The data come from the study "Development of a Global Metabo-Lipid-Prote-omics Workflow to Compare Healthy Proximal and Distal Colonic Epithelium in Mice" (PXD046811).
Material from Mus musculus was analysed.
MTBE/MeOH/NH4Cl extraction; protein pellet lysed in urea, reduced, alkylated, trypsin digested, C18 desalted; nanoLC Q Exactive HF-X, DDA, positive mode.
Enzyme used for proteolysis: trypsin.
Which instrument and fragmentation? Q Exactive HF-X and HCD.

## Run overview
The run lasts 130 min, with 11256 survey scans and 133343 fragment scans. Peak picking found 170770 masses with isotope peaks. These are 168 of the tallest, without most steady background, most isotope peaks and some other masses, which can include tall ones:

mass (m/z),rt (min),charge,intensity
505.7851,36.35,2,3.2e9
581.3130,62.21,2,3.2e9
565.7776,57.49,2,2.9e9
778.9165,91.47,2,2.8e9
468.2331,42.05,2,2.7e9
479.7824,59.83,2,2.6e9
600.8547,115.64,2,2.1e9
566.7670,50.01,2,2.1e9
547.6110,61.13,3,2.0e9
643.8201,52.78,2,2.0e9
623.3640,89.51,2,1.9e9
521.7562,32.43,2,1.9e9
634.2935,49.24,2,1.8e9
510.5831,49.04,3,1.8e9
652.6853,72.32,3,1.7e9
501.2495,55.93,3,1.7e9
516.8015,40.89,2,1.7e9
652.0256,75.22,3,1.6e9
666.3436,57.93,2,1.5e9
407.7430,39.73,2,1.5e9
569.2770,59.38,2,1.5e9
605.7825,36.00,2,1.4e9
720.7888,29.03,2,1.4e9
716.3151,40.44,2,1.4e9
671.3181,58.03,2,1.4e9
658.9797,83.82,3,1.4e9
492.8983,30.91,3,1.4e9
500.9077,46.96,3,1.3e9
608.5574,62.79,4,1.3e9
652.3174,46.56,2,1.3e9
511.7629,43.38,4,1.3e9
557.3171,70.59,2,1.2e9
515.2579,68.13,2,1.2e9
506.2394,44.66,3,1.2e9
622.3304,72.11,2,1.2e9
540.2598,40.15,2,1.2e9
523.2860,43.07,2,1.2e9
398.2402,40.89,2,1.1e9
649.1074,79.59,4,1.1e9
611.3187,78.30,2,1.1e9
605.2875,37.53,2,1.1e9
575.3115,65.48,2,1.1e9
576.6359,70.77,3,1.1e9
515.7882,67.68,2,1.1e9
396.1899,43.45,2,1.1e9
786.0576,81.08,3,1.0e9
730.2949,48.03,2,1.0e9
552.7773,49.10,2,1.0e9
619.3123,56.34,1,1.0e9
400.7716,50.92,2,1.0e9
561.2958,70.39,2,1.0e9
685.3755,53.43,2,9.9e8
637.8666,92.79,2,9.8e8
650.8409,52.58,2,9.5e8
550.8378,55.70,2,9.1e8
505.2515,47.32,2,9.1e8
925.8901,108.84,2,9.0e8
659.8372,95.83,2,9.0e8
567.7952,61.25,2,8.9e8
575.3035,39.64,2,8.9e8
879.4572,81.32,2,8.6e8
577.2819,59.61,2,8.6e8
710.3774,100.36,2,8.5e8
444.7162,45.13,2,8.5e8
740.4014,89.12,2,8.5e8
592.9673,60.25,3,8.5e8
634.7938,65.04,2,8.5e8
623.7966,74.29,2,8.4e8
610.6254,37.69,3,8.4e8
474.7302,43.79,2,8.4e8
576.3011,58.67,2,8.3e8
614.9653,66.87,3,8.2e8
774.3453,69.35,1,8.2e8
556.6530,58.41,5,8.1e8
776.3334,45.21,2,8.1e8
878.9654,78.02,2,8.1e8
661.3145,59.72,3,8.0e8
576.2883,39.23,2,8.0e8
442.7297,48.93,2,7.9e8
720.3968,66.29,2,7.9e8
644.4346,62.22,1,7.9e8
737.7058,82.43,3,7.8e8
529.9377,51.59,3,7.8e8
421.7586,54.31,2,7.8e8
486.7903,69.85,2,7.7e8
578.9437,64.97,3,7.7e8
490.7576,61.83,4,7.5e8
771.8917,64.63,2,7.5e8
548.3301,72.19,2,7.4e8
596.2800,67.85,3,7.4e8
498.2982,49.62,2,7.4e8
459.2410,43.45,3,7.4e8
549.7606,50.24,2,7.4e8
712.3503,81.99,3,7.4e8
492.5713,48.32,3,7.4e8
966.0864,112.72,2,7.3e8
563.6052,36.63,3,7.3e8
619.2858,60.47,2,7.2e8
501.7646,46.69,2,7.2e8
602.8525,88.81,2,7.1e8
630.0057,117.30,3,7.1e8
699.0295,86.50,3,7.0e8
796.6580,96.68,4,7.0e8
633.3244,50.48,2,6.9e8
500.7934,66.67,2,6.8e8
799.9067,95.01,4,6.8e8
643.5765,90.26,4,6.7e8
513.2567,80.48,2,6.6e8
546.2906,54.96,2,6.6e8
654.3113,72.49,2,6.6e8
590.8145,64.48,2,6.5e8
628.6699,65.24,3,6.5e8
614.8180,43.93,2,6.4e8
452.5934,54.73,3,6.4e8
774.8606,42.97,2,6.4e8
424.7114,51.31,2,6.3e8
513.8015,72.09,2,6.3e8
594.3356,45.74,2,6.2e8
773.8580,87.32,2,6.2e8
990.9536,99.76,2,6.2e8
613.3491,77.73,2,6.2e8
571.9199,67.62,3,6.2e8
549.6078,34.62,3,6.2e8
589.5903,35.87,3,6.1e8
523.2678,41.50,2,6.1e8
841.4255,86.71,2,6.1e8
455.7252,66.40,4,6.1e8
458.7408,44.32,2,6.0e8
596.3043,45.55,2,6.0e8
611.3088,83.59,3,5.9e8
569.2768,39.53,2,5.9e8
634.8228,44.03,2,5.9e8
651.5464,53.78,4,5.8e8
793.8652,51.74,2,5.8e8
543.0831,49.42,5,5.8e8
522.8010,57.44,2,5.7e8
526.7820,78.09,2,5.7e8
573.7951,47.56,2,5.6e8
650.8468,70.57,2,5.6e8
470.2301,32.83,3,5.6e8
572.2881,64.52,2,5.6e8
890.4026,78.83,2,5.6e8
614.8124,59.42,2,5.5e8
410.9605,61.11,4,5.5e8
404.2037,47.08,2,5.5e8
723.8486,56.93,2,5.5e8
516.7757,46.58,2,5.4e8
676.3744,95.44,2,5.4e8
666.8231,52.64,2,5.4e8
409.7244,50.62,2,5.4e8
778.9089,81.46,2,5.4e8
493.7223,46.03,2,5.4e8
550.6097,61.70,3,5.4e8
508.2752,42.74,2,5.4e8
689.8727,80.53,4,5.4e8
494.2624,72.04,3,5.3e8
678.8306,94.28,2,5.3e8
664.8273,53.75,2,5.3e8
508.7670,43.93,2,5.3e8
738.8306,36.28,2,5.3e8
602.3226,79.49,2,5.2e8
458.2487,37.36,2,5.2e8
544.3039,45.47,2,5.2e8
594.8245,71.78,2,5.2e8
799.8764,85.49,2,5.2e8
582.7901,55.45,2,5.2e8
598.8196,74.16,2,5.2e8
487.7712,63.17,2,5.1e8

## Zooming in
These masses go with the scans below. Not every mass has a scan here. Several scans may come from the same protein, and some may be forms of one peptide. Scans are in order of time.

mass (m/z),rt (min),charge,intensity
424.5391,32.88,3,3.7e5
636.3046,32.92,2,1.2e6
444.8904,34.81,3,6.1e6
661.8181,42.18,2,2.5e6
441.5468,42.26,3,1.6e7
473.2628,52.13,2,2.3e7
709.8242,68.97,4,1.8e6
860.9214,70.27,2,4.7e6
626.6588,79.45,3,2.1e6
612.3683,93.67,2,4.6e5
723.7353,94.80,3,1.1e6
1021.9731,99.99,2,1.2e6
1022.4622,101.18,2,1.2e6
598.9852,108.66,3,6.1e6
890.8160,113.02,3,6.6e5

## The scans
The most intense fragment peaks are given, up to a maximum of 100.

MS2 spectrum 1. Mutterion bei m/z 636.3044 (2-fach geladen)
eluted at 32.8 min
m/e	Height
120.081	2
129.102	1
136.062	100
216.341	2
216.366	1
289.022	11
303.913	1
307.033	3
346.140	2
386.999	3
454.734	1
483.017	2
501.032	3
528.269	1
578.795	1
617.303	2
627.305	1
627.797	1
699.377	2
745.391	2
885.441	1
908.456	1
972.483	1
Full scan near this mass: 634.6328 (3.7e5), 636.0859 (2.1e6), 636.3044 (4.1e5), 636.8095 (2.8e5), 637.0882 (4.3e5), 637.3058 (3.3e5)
Suggested sequence: DTFYKEQQGR (90%)
Protein: MICOS complex subunit Mic25 (Chchd6, Q91VN4)
Fragment matches: 120.081 imm(F), 346.140 b3-H2O, 454.734 y7²⁺, 528.269 y8²⁺, 578.795 y9²⁺, 617.303 y5, 627.305 p-H2O²⁺, 627.797 p-NH3²⁺, 745.391 y6, 908.456 y7

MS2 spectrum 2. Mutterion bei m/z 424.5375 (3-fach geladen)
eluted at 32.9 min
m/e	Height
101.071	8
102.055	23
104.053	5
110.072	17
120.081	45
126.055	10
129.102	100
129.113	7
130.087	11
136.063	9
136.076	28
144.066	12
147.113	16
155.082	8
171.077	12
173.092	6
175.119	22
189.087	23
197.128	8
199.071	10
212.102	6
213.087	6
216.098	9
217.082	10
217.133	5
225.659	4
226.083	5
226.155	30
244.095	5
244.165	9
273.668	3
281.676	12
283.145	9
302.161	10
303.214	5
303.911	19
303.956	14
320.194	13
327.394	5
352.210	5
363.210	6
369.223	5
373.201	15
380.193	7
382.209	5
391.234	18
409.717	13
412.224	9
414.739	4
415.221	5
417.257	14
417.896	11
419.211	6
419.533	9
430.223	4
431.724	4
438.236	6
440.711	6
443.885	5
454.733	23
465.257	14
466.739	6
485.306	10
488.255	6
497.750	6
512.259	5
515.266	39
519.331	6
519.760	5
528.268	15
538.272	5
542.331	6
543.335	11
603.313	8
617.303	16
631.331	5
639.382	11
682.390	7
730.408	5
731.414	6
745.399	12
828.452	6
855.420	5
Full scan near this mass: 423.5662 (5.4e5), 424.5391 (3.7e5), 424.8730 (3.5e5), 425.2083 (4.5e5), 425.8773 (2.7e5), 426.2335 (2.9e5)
The same neutral mass as scan 1, at another charge and at about the same time. The peaks in common include that scan's y5, y6, y7²⁺ and y8²⁺.
Suggested sequence: DTFYKEQQGR (99%)
Protein: MICOS complex subunit Mic25 (Chchd6, Q91VN4)
Fragment matches: 101.071 imm(Q), 102.055 imm(E), 120.081 imm(F), 129.113 imm(R), 136.076 imm(Y), 175.119 y1, 189.087 a2, 199.071 b2-H2O, 217.082 b2, 373.201 y6²⁺, 454.733 y7²⁺, 488.255 y4, 519.760 y8-NH3²⁺, 528.268 y8²⁺, 617.303 y5, 745.399 y6

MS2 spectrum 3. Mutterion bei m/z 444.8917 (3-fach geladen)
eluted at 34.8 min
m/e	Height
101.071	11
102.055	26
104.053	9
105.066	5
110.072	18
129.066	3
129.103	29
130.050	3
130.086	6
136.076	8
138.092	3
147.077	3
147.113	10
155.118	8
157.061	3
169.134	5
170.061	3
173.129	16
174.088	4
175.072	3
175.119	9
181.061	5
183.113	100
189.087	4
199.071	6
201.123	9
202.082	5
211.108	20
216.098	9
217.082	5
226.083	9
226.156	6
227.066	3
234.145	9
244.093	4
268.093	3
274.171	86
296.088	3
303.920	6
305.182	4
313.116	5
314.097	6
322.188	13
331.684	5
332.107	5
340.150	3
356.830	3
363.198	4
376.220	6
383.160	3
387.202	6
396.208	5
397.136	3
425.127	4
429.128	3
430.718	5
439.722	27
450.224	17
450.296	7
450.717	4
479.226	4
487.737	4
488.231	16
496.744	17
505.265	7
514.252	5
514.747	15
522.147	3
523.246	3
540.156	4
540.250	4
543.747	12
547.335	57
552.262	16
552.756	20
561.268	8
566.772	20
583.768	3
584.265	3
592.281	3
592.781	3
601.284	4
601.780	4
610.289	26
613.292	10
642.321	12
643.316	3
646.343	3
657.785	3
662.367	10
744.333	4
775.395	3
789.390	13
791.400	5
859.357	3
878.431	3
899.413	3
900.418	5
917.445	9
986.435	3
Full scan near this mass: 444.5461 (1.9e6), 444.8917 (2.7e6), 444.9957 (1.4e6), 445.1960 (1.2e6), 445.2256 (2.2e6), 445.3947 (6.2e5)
Suggested sequence: LSSQQFHEAASK (99%)
Protein: MICOS complex subunit Mic25 (Chchd6, Q91VN4)
Fragment matches: 101.071 imm(Q), 102.055 imm(E), 110.072 imm(H), 129.103 y1-H2O, 130.086 y1-NH3, 147.113 y1, 173.129 a2, 183.113 b2-H2O, 201.123 b2, 234.145 y2, 305.182 y3, 376.220 y4, 450.224 y8-H2O²⁺, 450.717 y8-NH3²⁺, 479.226 b8²⁺, 488.231 y5-NH3, 505.265 y5, 514.252 y9-H2O²⁺, 514.747 b9²⁺, 566.772 y10²⁺, 601.284 y11-H2O²⁺, 601.780 y11-NH3²⁺, 610.289 y11²⁺, 642.321 y6, 789.390 y7, 900.418 y8-NH3, 917.445 y8

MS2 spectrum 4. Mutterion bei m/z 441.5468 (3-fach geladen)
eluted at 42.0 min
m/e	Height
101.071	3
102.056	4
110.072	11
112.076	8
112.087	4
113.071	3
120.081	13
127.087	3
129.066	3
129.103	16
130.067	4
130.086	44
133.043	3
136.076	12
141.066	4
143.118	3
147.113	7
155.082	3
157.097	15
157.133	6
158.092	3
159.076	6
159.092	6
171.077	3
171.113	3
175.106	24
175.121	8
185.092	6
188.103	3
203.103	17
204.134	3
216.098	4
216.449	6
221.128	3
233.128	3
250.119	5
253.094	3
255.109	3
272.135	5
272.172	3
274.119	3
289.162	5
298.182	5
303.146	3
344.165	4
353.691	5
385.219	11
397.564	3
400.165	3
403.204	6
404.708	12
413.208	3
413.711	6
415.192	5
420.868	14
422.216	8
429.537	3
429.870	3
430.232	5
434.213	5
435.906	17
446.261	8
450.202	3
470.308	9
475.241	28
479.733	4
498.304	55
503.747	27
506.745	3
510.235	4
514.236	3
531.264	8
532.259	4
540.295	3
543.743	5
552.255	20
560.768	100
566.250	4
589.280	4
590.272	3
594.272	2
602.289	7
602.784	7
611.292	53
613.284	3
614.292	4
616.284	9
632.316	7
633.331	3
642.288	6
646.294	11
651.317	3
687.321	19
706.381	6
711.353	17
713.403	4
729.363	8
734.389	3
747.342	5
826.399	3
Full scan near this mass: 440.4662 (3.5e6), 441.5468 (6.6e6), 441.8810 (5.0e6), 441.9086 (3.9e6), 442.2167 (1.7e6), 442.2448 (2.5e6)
Suggested sequence: TTNYRPDWNR (99%)
Protein: Selenoprotein M (Selenom, Q8VHC3)
Fragment matches: 112.087 imm(R-NH3), 136.076 imm(Y), 158.092 y1-NH3, 159.092 imm(W), 175.106 a2, 175.121 y1, 185.092 b2-H2O, 188.103 internal TN-CO, 203.103 b2, 216.098 internal TN, 272.135 y2-NH3, 289.162 y2, 344.165 y5²⁺, 413.208 y6-H2O²⁺, 422.216 y6²⁺, 434.213 internal NYR, 475.241 y3, 503.747 y7²⁺, 552.255 y8-NH3²⁺, 560.768 y8²⁺, 566.250 b9-NH3²⁺, 590.272 y4, 602.289 y9-H2O²⁺, 602.784 y9-NH3²⁺, 611.292 y9²⁺, 687.321 y5, 826.399 y6-NH3

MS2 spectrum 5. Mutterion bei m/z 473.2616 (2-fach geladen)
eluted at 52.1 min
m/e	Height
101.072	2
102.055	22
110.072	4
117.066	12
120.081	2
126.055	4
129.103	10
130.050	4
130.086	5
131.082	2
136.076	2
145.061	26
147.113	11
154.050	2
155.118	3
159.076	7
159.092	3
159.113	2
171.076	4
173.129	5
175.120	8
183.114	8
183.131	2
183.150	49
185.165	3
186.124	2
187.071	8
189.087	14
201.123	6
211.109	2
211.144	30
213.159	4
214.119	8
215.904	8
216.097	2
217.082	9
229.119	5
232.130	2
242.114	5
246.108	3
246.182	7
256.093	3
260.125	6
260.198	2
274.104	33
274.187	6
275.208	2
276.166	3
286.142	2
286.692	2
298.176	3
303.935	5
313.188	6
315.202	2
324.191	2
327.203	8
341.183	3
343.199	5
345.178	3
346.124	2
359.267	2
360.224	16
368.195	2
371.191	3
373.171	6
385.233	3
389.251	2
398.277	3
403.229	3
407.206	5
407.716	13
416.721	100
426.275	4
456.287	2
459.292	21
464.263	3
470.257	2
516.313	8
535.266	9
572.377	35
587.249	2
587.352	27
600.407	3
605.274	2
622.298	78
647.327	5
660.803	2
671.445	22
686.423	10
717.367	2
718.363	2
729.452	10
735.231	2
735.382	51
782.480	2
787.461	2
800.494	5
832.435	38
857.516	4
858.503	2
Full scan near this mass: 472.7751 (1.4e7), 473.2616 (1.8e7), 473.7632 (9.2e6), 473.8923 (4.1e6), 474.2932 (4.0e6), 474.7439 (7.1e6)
Suggested sequence: IPLSQMTR (99%)
Protein: Selenoprotein M (Selenom, Q8VHC3)
Fragment matches: 101.072 imm(Q), 173.129 internal LS-CO, 175.120 y1, 183.114 internal LS-H2O, 183.150 a2, 201.123 internal LS, 211.144 b2, 216.097 internal SQ, 276.166 y2, 298.176 internal PLS, 368.195 y6²⁺, 407.206 y3, 407.716 y7-H2O²⁺, 416.721 y7²⁺, 535.266 y4, 605.274 y5-NH3, 622.298 y5, 717.367 y6-H2O, 718.363 y6-NH3, 735.382 y6, 832.435 y7
Apparently also in the isolation window: SGEVLVNVK, 2+, precursor 472.77. Ions: 145.061 b2, 147.113 y1, 246.182 y2, 274.104 b3, 360.224 y3, 373.171 b4, 459.292 y4, 572.377 y5, 671.445 y6

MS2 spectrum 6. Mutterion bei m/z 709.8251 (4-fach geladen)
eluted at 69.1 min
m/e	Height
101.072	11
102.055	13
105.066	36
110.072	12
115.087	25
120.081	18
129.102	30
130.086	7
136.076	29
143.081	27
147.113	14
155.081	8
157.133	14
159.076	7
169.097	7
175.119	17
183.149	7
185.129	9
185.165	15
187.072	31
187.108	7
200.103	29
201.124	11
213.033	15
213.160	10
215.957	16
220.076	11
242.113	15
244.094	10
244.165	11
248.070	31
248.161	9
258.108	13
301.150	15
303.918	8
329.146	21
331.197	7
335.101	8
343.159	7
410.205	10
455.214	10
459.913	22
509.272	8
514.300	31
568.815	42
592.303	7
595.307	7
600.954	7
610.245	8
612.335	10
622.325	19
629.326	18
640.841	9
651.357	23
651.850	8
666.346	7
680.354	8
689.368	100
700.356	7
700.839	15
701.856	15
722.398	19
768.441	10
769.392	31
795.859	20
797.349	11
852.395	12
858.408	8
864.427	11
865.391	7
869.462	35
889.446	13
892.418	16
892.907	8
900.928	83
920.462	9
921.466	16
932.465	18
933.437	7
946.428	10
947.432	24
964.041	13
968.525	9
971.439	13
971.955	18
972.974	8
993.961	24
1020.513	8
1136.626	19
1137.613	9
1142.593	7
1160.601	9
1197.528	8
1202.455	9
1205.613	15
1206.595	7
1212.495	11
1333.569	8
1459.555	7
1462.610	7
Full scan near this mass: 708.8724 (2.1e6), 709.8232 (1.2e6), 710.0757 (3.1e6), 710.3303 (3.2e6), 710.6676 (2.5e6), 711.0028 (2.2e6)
Suggested sequence: SC(cam)SMELHGEGNQEPGSPAVFAHPLER (99%)
Protein: DENN domain-containing protein 4C (Dennd4c, A6H8H2)
Fragment matches: 101.072 imm(Q), 102.055 imm(E), 110.072 imm(H), 120.081 imm(F), 175.119 y1, 220.076 a2, 242.113 internal PGS, 244.094 internal GEG, 248.070 b2, 335.101 b3, 410.205 internal PGSPA, 459.913 y13³⁺, 509.272 internal PGSPAV, 514.300 y4, 568.815 y10²⁺, 612.335 y11²⁺, 640.841 y12²⁺, 651.357 y5, 680.354 y13-H2O²⁺, 689.368 y13²⁺, 722.398 y6, 869.462 y7, 968.525 y8, 1136.626 y10, 1202.455 b11, 1459.555 b13

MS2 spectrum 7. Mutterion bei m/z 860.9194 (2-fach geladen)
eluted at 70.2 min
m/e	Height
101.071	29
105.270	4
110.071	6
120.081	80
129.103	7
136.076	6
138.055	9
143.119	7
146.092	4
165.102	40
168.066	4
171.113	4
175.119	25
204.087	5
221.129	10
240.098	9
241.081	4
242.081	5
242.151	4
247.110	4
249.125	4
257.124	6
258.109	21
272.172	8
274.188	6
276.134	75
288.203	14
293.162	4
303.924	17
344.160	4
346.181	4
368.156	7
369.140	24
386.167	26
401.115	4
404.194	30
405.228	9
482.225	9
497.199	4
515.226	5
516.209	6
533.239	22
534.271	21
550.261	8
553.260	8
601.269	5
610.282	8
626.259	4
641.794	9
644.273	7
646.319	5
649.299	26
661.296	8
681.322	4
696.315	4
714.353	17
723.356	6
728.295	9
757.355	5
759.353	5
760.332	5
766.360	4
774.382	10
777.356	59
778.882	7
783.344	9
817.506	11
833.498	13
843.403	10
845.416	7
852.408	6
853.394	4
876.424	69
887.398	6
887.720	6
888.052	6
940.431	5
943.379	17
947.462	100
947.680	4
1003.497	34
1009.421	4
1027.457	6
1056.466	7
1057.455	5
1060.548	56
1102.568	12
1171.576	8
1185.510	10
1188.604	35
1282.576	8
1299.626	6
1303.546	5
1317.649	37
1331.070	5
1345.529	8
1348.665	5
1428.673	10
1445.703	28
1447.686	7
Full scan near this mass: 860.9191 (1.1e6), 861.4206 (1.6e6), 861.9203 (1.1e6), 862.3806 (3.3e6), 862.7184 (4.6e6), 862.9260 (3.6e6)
Suggested sequence: FQQEQLAVQDEMVR (99%)
Protein: MICOS complex subunit Mic25 (Chchd6, Q91VN4)
Fragment matches: 101.071 imm(Q), 120.081 imm(F), 143.119 internal AV-CO, 171.113 internal AV, 175.119 y1, 240.098 internal QE-H2O, 242.151 internal QL, 257.124 internal QQ, 258.109 internal QE, 274.188 y2, 276.134 b2, 368.156 internal QQE-H2O, 386.167 internal QQE, 404.194 b3, 405.228 y3, 515.226 b4-H2O, 516.209 b4-NH3, 533.239 b4, 534.271 y4, 644.273 b5-NH3, 649.299 y5, 661.296 b5, 714.353 y12-H2O²⁺, 723.356 y12²⁺, 757.355 b6-NH3, 759.353 y6-H2O, 760.332 y6-NH3, 774.382 b6, 777.356 y6, 845.416 b7, 852.408 p-NH3²⁺, 876.424 y7, 947.462 y8, 1060.548 y9, 1171.576 y10-NH3, 1188.604 y10, 1299.626 y11-H2O, 1317.649 y11, 1428.673 y12-NH3, 1445.703 y12

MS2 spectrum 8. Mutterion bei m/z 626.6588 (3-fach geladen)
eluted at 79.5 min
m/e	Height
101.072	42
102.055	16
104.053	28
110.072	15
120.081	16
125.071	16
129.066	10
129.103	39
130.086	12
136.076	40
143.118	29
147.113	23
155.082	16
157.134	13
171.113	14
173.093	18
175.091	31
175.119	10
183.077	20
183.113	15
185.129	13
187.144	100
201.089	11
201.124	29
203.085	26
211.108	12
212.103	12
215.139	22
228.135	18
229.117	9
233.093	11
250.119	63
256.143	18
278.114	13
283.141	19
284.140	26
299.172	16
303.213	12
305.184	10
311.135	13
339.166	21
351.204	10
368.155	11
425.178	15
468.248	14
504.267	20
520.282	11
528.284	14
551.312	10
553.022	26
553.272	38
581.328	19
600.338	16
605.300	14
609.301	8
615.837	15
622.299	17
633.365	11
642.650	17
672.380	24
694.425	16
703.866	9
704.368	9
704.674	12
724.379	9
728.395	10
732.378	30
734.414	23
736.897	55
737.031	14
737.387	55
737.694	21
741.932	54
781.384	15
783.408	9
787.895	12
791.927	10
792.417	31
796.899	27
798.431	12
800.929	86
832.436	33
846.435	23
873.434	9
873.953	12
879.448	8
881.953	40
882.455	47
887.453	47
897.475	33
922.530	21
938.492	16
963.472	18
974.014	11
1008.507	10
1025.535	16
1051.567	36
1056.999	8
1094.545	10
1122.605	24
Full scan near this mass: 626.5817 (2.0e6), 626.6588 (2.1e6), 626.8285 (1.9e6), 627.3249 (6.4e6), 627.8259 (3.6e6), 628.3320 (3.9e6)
Compared with scan 5, the neutral mass is about 932.45 Da heavier. Recurring here: scan 5's y1, y5 and y7.
Suggested sequence: NYQELERIPLSQMTR (99%)
Protein: Selenoprotein M (Selenom, Q8VHC3)
Fragment matches: 101.072 imm(Q), 102.055 imm(E), 104.053 imm(M), 136.076 imm(Y), 175.119 y1, 250.119 a2, 278.114 b2, 551.312 y9²⁺, 615.837 y10²⁺, 622.299 y5, 672.380 y11²⁺, 728.395 y12-NH3²⁺, 736.897 y12²⁺, 791.927 y13-H2O²⁺, 792.417 y13-NH3²⁺, 800.929 y13²⁺, 832.436 y7, 873.953 y14-NH3²⁺, 882.455 y14²⁺

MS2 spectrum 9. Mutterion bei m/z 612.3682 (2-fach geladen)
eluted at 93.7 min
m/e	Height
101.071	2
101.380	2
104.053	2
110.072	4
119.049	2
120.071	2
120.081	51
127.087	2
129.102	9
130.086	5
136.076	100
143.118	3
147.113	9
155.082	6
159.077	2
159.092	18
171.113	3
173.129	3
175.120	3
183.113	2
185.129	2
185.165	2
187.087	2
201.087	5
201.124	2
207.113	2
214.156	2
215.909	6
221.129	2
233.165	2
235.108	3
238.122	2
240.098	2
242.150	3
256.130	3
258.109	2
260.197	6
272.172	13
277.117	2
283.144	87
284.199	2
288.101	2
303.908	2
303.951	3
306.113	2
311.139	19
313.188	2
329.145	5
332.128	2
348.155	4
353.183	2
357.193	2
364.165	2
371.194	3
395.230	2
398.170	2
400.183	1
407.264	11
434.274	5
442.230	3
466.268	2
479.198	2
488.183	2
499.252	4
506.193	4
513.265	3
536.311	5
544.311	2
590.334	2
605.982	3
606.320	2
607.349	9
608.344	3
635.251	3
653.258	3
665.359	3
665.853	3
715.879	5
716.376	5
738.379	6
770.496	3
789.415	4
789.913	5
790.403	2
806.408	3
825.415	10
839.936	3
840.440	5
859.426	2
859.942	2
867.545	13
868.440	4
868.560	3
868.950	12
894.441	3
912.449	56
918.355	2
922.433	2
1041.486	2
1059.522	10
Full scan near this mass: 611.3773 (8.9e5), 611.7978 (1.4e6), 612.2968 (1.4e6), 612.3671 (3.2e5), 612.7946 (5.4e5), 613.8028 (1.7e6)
Suggested sequence: GLWPGQVIVVR (60%)
Protein: Galectin-12 (Lgals12, Q91VD1), if the peptide is right
Fragment matches: 101.071 imm(Q), 143.118 a2, 159.092 imm(W), 171.113 b2, 175.120 y1, 357.193 b3, 434.274 y8²⁺, 770.496 y7, 867.545 y8
Apparently also in the isolation window: YFSSMAEFLK, 2+, precursor 611.79. Ions: 147.113 y1, 260.197 y2, 311.139 b2, 398.170 b3, 407.264 y3, 536.311 y4, 607.349 y5, 825.415 y7, 912.449 y8, 1059.522 y9

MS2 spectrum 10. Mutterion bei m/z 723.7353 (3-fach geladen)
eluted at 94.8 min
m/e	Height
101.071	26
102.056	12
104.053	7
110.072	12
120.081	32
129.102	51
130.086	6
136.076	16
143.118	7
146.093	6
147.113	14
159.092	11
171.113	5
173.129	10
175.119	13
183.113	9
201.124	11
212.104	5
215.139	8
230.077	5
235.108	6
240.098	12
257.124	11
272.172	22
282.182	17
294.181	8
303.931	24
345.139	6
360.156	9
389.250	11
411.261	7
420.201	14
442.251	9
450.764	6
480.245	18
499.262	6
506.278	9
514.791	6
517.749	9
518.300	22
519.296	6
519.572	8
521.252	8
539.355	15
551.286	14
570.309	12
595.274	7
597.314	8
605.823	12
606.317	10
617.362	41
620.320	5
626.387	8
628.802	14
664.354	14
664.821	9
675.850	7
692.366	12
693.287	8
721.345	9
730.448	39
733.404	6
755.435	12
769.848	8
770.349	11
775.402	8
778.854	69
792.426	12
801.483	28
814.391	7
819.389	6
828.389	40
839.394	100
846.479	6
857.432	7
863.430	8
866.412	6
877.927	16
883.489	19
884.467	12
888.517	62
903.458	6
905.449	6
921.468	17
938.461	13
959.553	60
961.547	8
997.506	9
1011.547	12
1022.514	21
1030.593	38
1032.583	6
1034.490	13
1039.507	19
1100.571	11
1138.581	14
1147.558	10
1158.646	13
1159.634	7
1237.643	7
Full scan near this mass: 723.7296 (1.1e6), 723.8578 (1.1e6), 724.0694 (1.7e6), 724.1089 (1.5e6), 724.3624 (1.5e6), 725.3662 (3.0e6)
Suggested sequence: KPSLLSEQQQAASALVETIR (99%)
Protein: DENN domain-containing protein 4C (Dennd4c, A6H8H2)
Fragment matches: 101.071 imm(Q), 102.056 imm(E), 175.119 y1, 345.139 internal SEQ, 389.250 y3, 411.261 internal PSLL, 442.251 b8²⁺, 506.278 b9²⁺, 518.300 y4, 539.355 b5, 570.309 b10²⁺, 597.314 b11-NH3²⁺, 605.823 b11²⁺, 617.362 y5, 626.387 b6, 675.850 b13-H2O²⁺, 730.448 y6, 755.435 b7, 801.483 y7, 883.489 b8, 888.517 y8, 959.553 y9, 1011.547 b9, 1030.593 y10, 1158.646 y11
Apparently also in the isolation window: MKETAHSVLGSDANDVVVTVPFDFGEK, 4+, precursor 723.86. Ions: 147.113 y1, 480.245 y4, 595.274 y5, 839.394 y7, 938.461 y8, 1039.507 y9, 1138.581 y10, 1237.643 y11

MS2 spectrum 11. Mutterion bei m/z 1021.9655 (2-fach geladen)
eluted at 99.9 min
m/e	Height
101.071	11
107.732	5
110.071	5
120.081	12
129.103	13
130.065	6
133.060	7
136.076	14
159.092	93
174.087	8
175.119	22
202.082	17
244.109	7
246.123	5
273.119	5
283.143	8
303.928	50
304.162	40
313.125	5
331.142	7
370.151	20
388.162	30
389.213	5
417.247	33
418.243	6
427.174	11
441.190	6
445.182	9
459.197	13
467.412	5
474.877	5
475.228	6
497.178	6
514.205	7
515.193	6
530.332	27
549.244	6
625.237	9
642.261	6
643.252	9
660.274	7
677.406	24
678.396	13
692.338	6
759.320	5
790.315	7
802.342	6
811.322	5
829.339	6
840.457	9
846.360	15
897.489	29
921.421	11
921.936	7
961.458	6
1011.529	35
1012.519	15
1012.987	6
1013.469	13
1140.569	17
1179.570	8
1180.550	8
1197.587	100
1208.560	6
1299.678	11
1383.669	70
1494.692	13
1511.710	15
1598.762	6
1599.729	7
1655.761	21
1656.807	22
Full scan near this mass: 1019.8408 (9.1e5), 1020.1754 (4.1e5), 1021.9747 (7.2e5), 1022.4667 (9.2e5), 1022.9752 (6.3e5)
Suggested sequence: NSWGSQWGENGYFLIER (90%)
Protein: Pro-cathepsin H (Ctsh, P49935)
Fragment matches: 101.071 imm(Q), 120.081 imm(F), 136.076 imm(Y), 159.092 imm(W), 174.087 a2, 175.119 y1, 202.082 b2, 244.109 internal WG, 273.119 internal GSQ, 304.162 y2, 331.142 internal SWG, 370.151 b3-H2O, 388.162 b3, 417.247 y3, 427.174 b4-H2O, 445.182 b4, 459.197 internal WGSQ, 514.205 b5-H2O, 515.193 b5-NH3, 530.332 y4, 642.261 b6-H2O, 643.252 b6-NH3, 660.274 b6, 677.406 y5, 692.338 y11²⁺, 829.339 b7-NH3, 840.457 y6, 846.360 b7, 897.489 y7, 921.421 y15²⁺, 1011.529 y8, 1013.469 p-NH3²⁺, 1140.569 y9, 1179.570 y10-H2O, 1180.550 y10-NH3, 1197.587 y10, 1383.669 y11, 1494.692 y12-NH3, 1511.710 y12, 1598.762 y13, 1655.761 y14

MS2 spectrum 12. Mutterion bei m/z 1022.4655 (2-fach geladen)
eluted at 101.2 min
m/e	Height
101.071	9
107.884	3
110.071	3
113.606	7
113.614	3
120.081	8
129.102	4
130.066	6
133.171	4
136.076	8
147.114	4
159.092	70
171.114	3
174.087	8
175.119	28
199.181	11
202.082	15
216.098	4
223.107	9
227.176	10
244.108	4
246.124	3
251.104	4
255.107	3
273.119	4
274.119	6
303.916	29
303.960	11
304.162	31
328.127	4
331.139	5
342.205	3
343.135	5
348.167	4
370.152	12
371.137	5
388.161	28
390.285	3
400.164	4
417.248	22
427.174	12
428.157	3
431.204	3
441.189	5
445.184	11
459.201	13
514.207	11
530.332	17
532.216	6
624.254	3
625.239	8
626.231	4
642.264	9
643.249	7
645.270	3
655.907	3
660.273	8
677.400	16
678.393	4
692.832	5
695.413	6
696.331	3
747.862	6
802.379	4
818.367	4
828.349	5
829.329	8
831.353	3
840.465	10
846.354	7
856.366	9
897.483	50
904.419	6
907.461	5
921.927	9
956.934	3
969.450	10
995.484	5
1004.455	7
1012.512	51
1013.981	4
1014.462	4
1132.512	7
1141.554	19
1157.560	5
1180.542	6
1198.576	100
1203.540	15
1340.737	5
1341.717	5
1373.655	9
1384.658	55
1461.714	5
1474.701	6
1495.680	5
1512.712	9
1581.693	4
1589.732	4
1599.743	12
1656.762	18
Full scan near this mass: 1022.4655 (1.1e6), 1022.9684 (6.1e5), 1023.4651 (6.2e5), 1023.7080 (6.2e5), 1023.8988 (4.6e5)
Compared with scan 11, the neutral mass is about 1.00 Da heavier. Recurring here: that scan's b7, y1, y2, y3, y4, y5, y6 and y7. Moved by the same mass, divided by the ion's charge: that scan's y8 to 1012.512, y9 to 1141.554, y10 to 1198.576, y11 to 1384.658, y11²⁺ to 692.832.
Suggested sequence: NSWGSQWGEN(deam)GYFLIER (99%)
Protein: Pro-cathepsin H (Ctsh, P49935)
Fragment matches: 101.071 imm(Q), 120.081 imm(F), 136.076 imm(Y), 159.092 imm(W), 174.087 a2, 175.119 y1, 199.181 internal LI-CO, 202.082 b2, 216.098 internal SQ, 227.176 internal LI, 244.108 internal WG, 246.124 internal SW-CO, 255.107 internal GSQ-H2O, 273.119 internal GSQ, 274.119 internal SW, 304.162 y2, 331.139 internal SWG, 370.152 b3-H2O, 371.137 b3-NH3, 388.161 b3, 417.248 y3, 427.174 b4-H2O, 428.157 b4-NH3, 445.184 b4, 459.201 internal WGSQ, 514.207 b5-H2O, 530.332 y4, 532.216 b5, 642.264 b6-H2O, 643.249 b6-NH3, 660.273 b6, 677.400 y5, 692.832 y11²⁺, 747.862 y12-H2O²⁺, 828.349 b7-H2O, 829.329 b7-NH3, 840.465 y6, 846.354 b7, 897.483 y7, 921.927 y15²⁺, 956.934 y16-NH3²⁺, 995.484 y8-NH3, 1012.512 y8, 1141.554 y9, 1198.576 y10, 1384.658 y11, 1495.680 y12-NH3, 1512.712 y12, 1599.743 y13, 1656.762 y14

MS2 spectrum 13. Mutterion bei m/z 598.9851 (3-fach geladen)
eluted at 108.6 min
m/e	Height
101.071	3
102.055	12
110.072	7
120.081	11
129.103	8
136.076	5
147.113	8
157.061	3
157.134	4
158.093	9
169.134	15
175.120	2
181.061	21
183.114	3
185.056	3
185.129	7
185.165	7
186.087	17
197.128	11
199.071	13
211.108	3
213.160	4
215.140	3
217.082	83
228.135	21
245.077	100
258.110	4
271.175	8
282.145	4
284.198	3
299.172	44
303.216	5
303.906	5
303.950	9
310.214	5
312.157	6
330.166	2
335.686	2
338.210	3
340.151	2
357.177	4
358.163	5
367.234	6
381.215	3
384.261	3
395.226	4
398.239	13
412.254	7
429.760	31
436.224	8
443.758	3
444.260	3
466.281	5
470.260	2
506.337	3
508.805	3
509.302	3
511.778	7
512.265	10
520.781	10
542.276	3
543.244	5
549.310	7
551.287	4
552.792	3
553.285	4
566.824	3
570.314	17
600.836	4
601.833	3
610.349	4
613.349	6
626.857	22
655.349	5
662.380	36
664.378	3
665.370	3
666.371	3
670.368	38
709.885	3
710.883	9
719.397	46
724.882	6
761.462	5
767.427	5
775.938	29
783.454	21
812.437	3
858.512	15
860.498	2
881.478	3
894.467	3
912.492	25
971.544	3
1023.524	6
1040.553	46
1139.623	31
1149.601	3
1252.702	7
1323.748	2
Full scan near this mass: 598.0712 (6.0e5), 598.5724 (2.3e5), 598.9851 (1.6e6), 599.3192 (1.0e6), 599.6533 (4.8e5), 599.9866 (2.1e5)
Suggested sequence: DEINALVQELGFYRK (99%)
Protein: Selenoprotein M (Selenom, Q8VHC3)
Fragment matches: 101.071 imm(Q), 102.055 imm(E), 120.081 imm(F), 129.103 y1-H2O, 136.076 imm(Y), 147.113 y1, 157.134 internal AL-CO, 158.093 internal NA-CO, 185.129 internal AL, 185.165 internal LV-CO, 186.087 internal NA, 213.160 internal LV, 217.082 a2, 228.135 internal IN, 245.077 b2, 258.110 internal QE, 284.198 internal ALV, 299.172 internal INA, 303.216 y2, 330.166 a3, 335.686 y5²⁺, 340.151 b3-H2O, 357.177 internal EIN, 358.163 b3, 398.239 internal NALV, 412.254 internal INAL, 466.281 y3, 470.260 internal LVQE, 511.778 y8-H2O²⁺, 512.265 y8-NH3²⁺, 520.781 y8²⁺, 543.244 b5, 570.314 y9²⁺, 613.349 y4, 626.857 y10²⁺, 662.380 y11²⁺, 670.368 y5, 710.883 y12-NH3²⁺, 719.397 y12²⁺, 767.427 y13-NH3²⁺, 775.938 y13²⁺, 783.454 y6, 912.492 y7, 1023.524 y8-NH3, 1040.553 y8, 1139.623 y9, 1252.702 y10, 1323.748 y11

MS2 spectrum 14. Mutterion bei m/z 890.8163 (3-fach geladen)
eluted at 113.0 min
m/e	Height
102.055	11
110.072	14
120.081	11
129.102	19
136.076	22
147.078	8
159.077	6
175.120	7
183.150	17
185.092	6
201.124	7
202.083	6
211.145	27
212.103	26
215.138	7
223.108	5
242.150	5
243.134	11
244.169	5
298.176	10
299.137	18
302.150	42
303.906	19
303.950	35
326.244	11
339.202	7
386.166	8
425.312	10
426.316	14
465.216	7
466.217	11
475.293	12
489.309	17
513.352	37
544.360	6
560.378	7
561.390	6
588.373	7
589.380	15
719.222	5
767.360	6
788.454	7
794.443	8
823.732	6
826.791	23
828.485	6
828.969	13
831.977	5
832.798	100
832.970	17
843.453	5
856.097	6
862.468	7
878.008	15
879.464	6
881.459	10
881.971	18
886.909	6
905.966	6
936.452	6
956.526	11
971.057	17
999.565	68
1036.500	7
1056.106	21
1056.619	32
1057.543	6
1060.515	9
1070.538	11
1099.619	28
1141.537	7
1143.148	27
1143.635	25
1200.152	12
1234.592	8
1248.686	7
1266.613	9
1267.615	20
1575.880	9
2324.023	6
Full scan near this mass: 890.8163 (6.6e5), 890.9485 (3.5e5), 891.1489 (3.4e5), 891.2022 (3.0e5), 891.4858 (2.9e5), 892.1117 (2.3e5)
Suggested sequence: SSPNSSLGSVVNSLSGLKLDNILSGPK (90%)
Protein: DENN domain-containing protein 4C (Dennd4c, A6H8H2)
Fragment matches: 129.102 y1-H2O, 147.078 a2, 242.150 y5-H2O²⁺, 244.169 y2, 299.137 internal SPN, 386.166 b4, 828.485 y16²⁺, 832.798 y25³⁺, 843.453 y8, 878.008 y17²⁺, 905.966 b19-NH3²⁺, 956.526 y9, 971.057 y19²⁺, 999.565 y20²⁺, 1056.106 y21²⁺, 1099.619 y22²⁺, 1143.148 y23²⁺, 1200.152 y24²⁺, 1248.686 y25²⁺

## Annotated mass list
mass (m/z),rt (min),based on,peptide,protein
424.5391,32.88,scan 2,DTFYKEQQGR,Chchd6
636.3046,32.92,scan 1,DTFYKEQQGR,Chchd6
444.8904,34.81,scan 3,LSSQQFHEAASK,Chchd6
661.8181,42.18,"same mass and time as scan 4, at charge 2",TTNYRPDWNR,Selenom
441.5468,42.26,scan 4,TTNYRPDWNR,Selenom
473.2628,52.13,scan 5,IPLSQMTR,Selenom
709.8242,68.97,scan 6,SC(cam)SMELHGEGNQEPGSPAVFAHPLER,Dennd4c
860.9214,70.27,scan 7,FQQEQLAVQDEMVR,Chchd6
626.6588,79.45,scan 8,NYQELERIPLSQMTR,Selenom
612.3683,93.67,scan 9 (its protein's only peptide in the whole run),GLWPGQVIVVR (uncertain),"Lgals12, if the peptide is right (rests on one peptide)"
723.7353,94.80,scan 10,KPSLLSEQQQAASALVETIR,Dennd4c
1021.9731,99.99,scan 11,NSWGSQWGENGYFLIER,Ctsh
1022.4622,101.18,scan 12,NSWGSQWGEN(deam)GYFLIER,Ctsh
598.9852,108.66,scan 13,DEINALVQELGFYRK,Selenom
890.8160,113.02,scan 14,SSPNSSLGSVVNSLSGLKLDNILSGPK,Dennd4c

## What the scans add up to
- Scans 1, 2, 3 and 7: 3 peptides of MICOS complex subunit Mic25 (Chchd6, Q91VN4). These scans cover residues 128-141, 190-199 and 210-221 of its 273 residues.
- Scans 4, 5, 8 and 13: 4 peptides of Selenoprotein M (Selenom, Q8VHC3). These scans cover residues 24-33 and 88-117 of its 145 residues.
- Scans 6, 10 and 14: 3 peptides of DENN domain-containing protein 4C (Dennd4c, A6H8H2). These scans cover residues 1246-1271, 1328-1354 and 1794-1813 of its 1906 residues.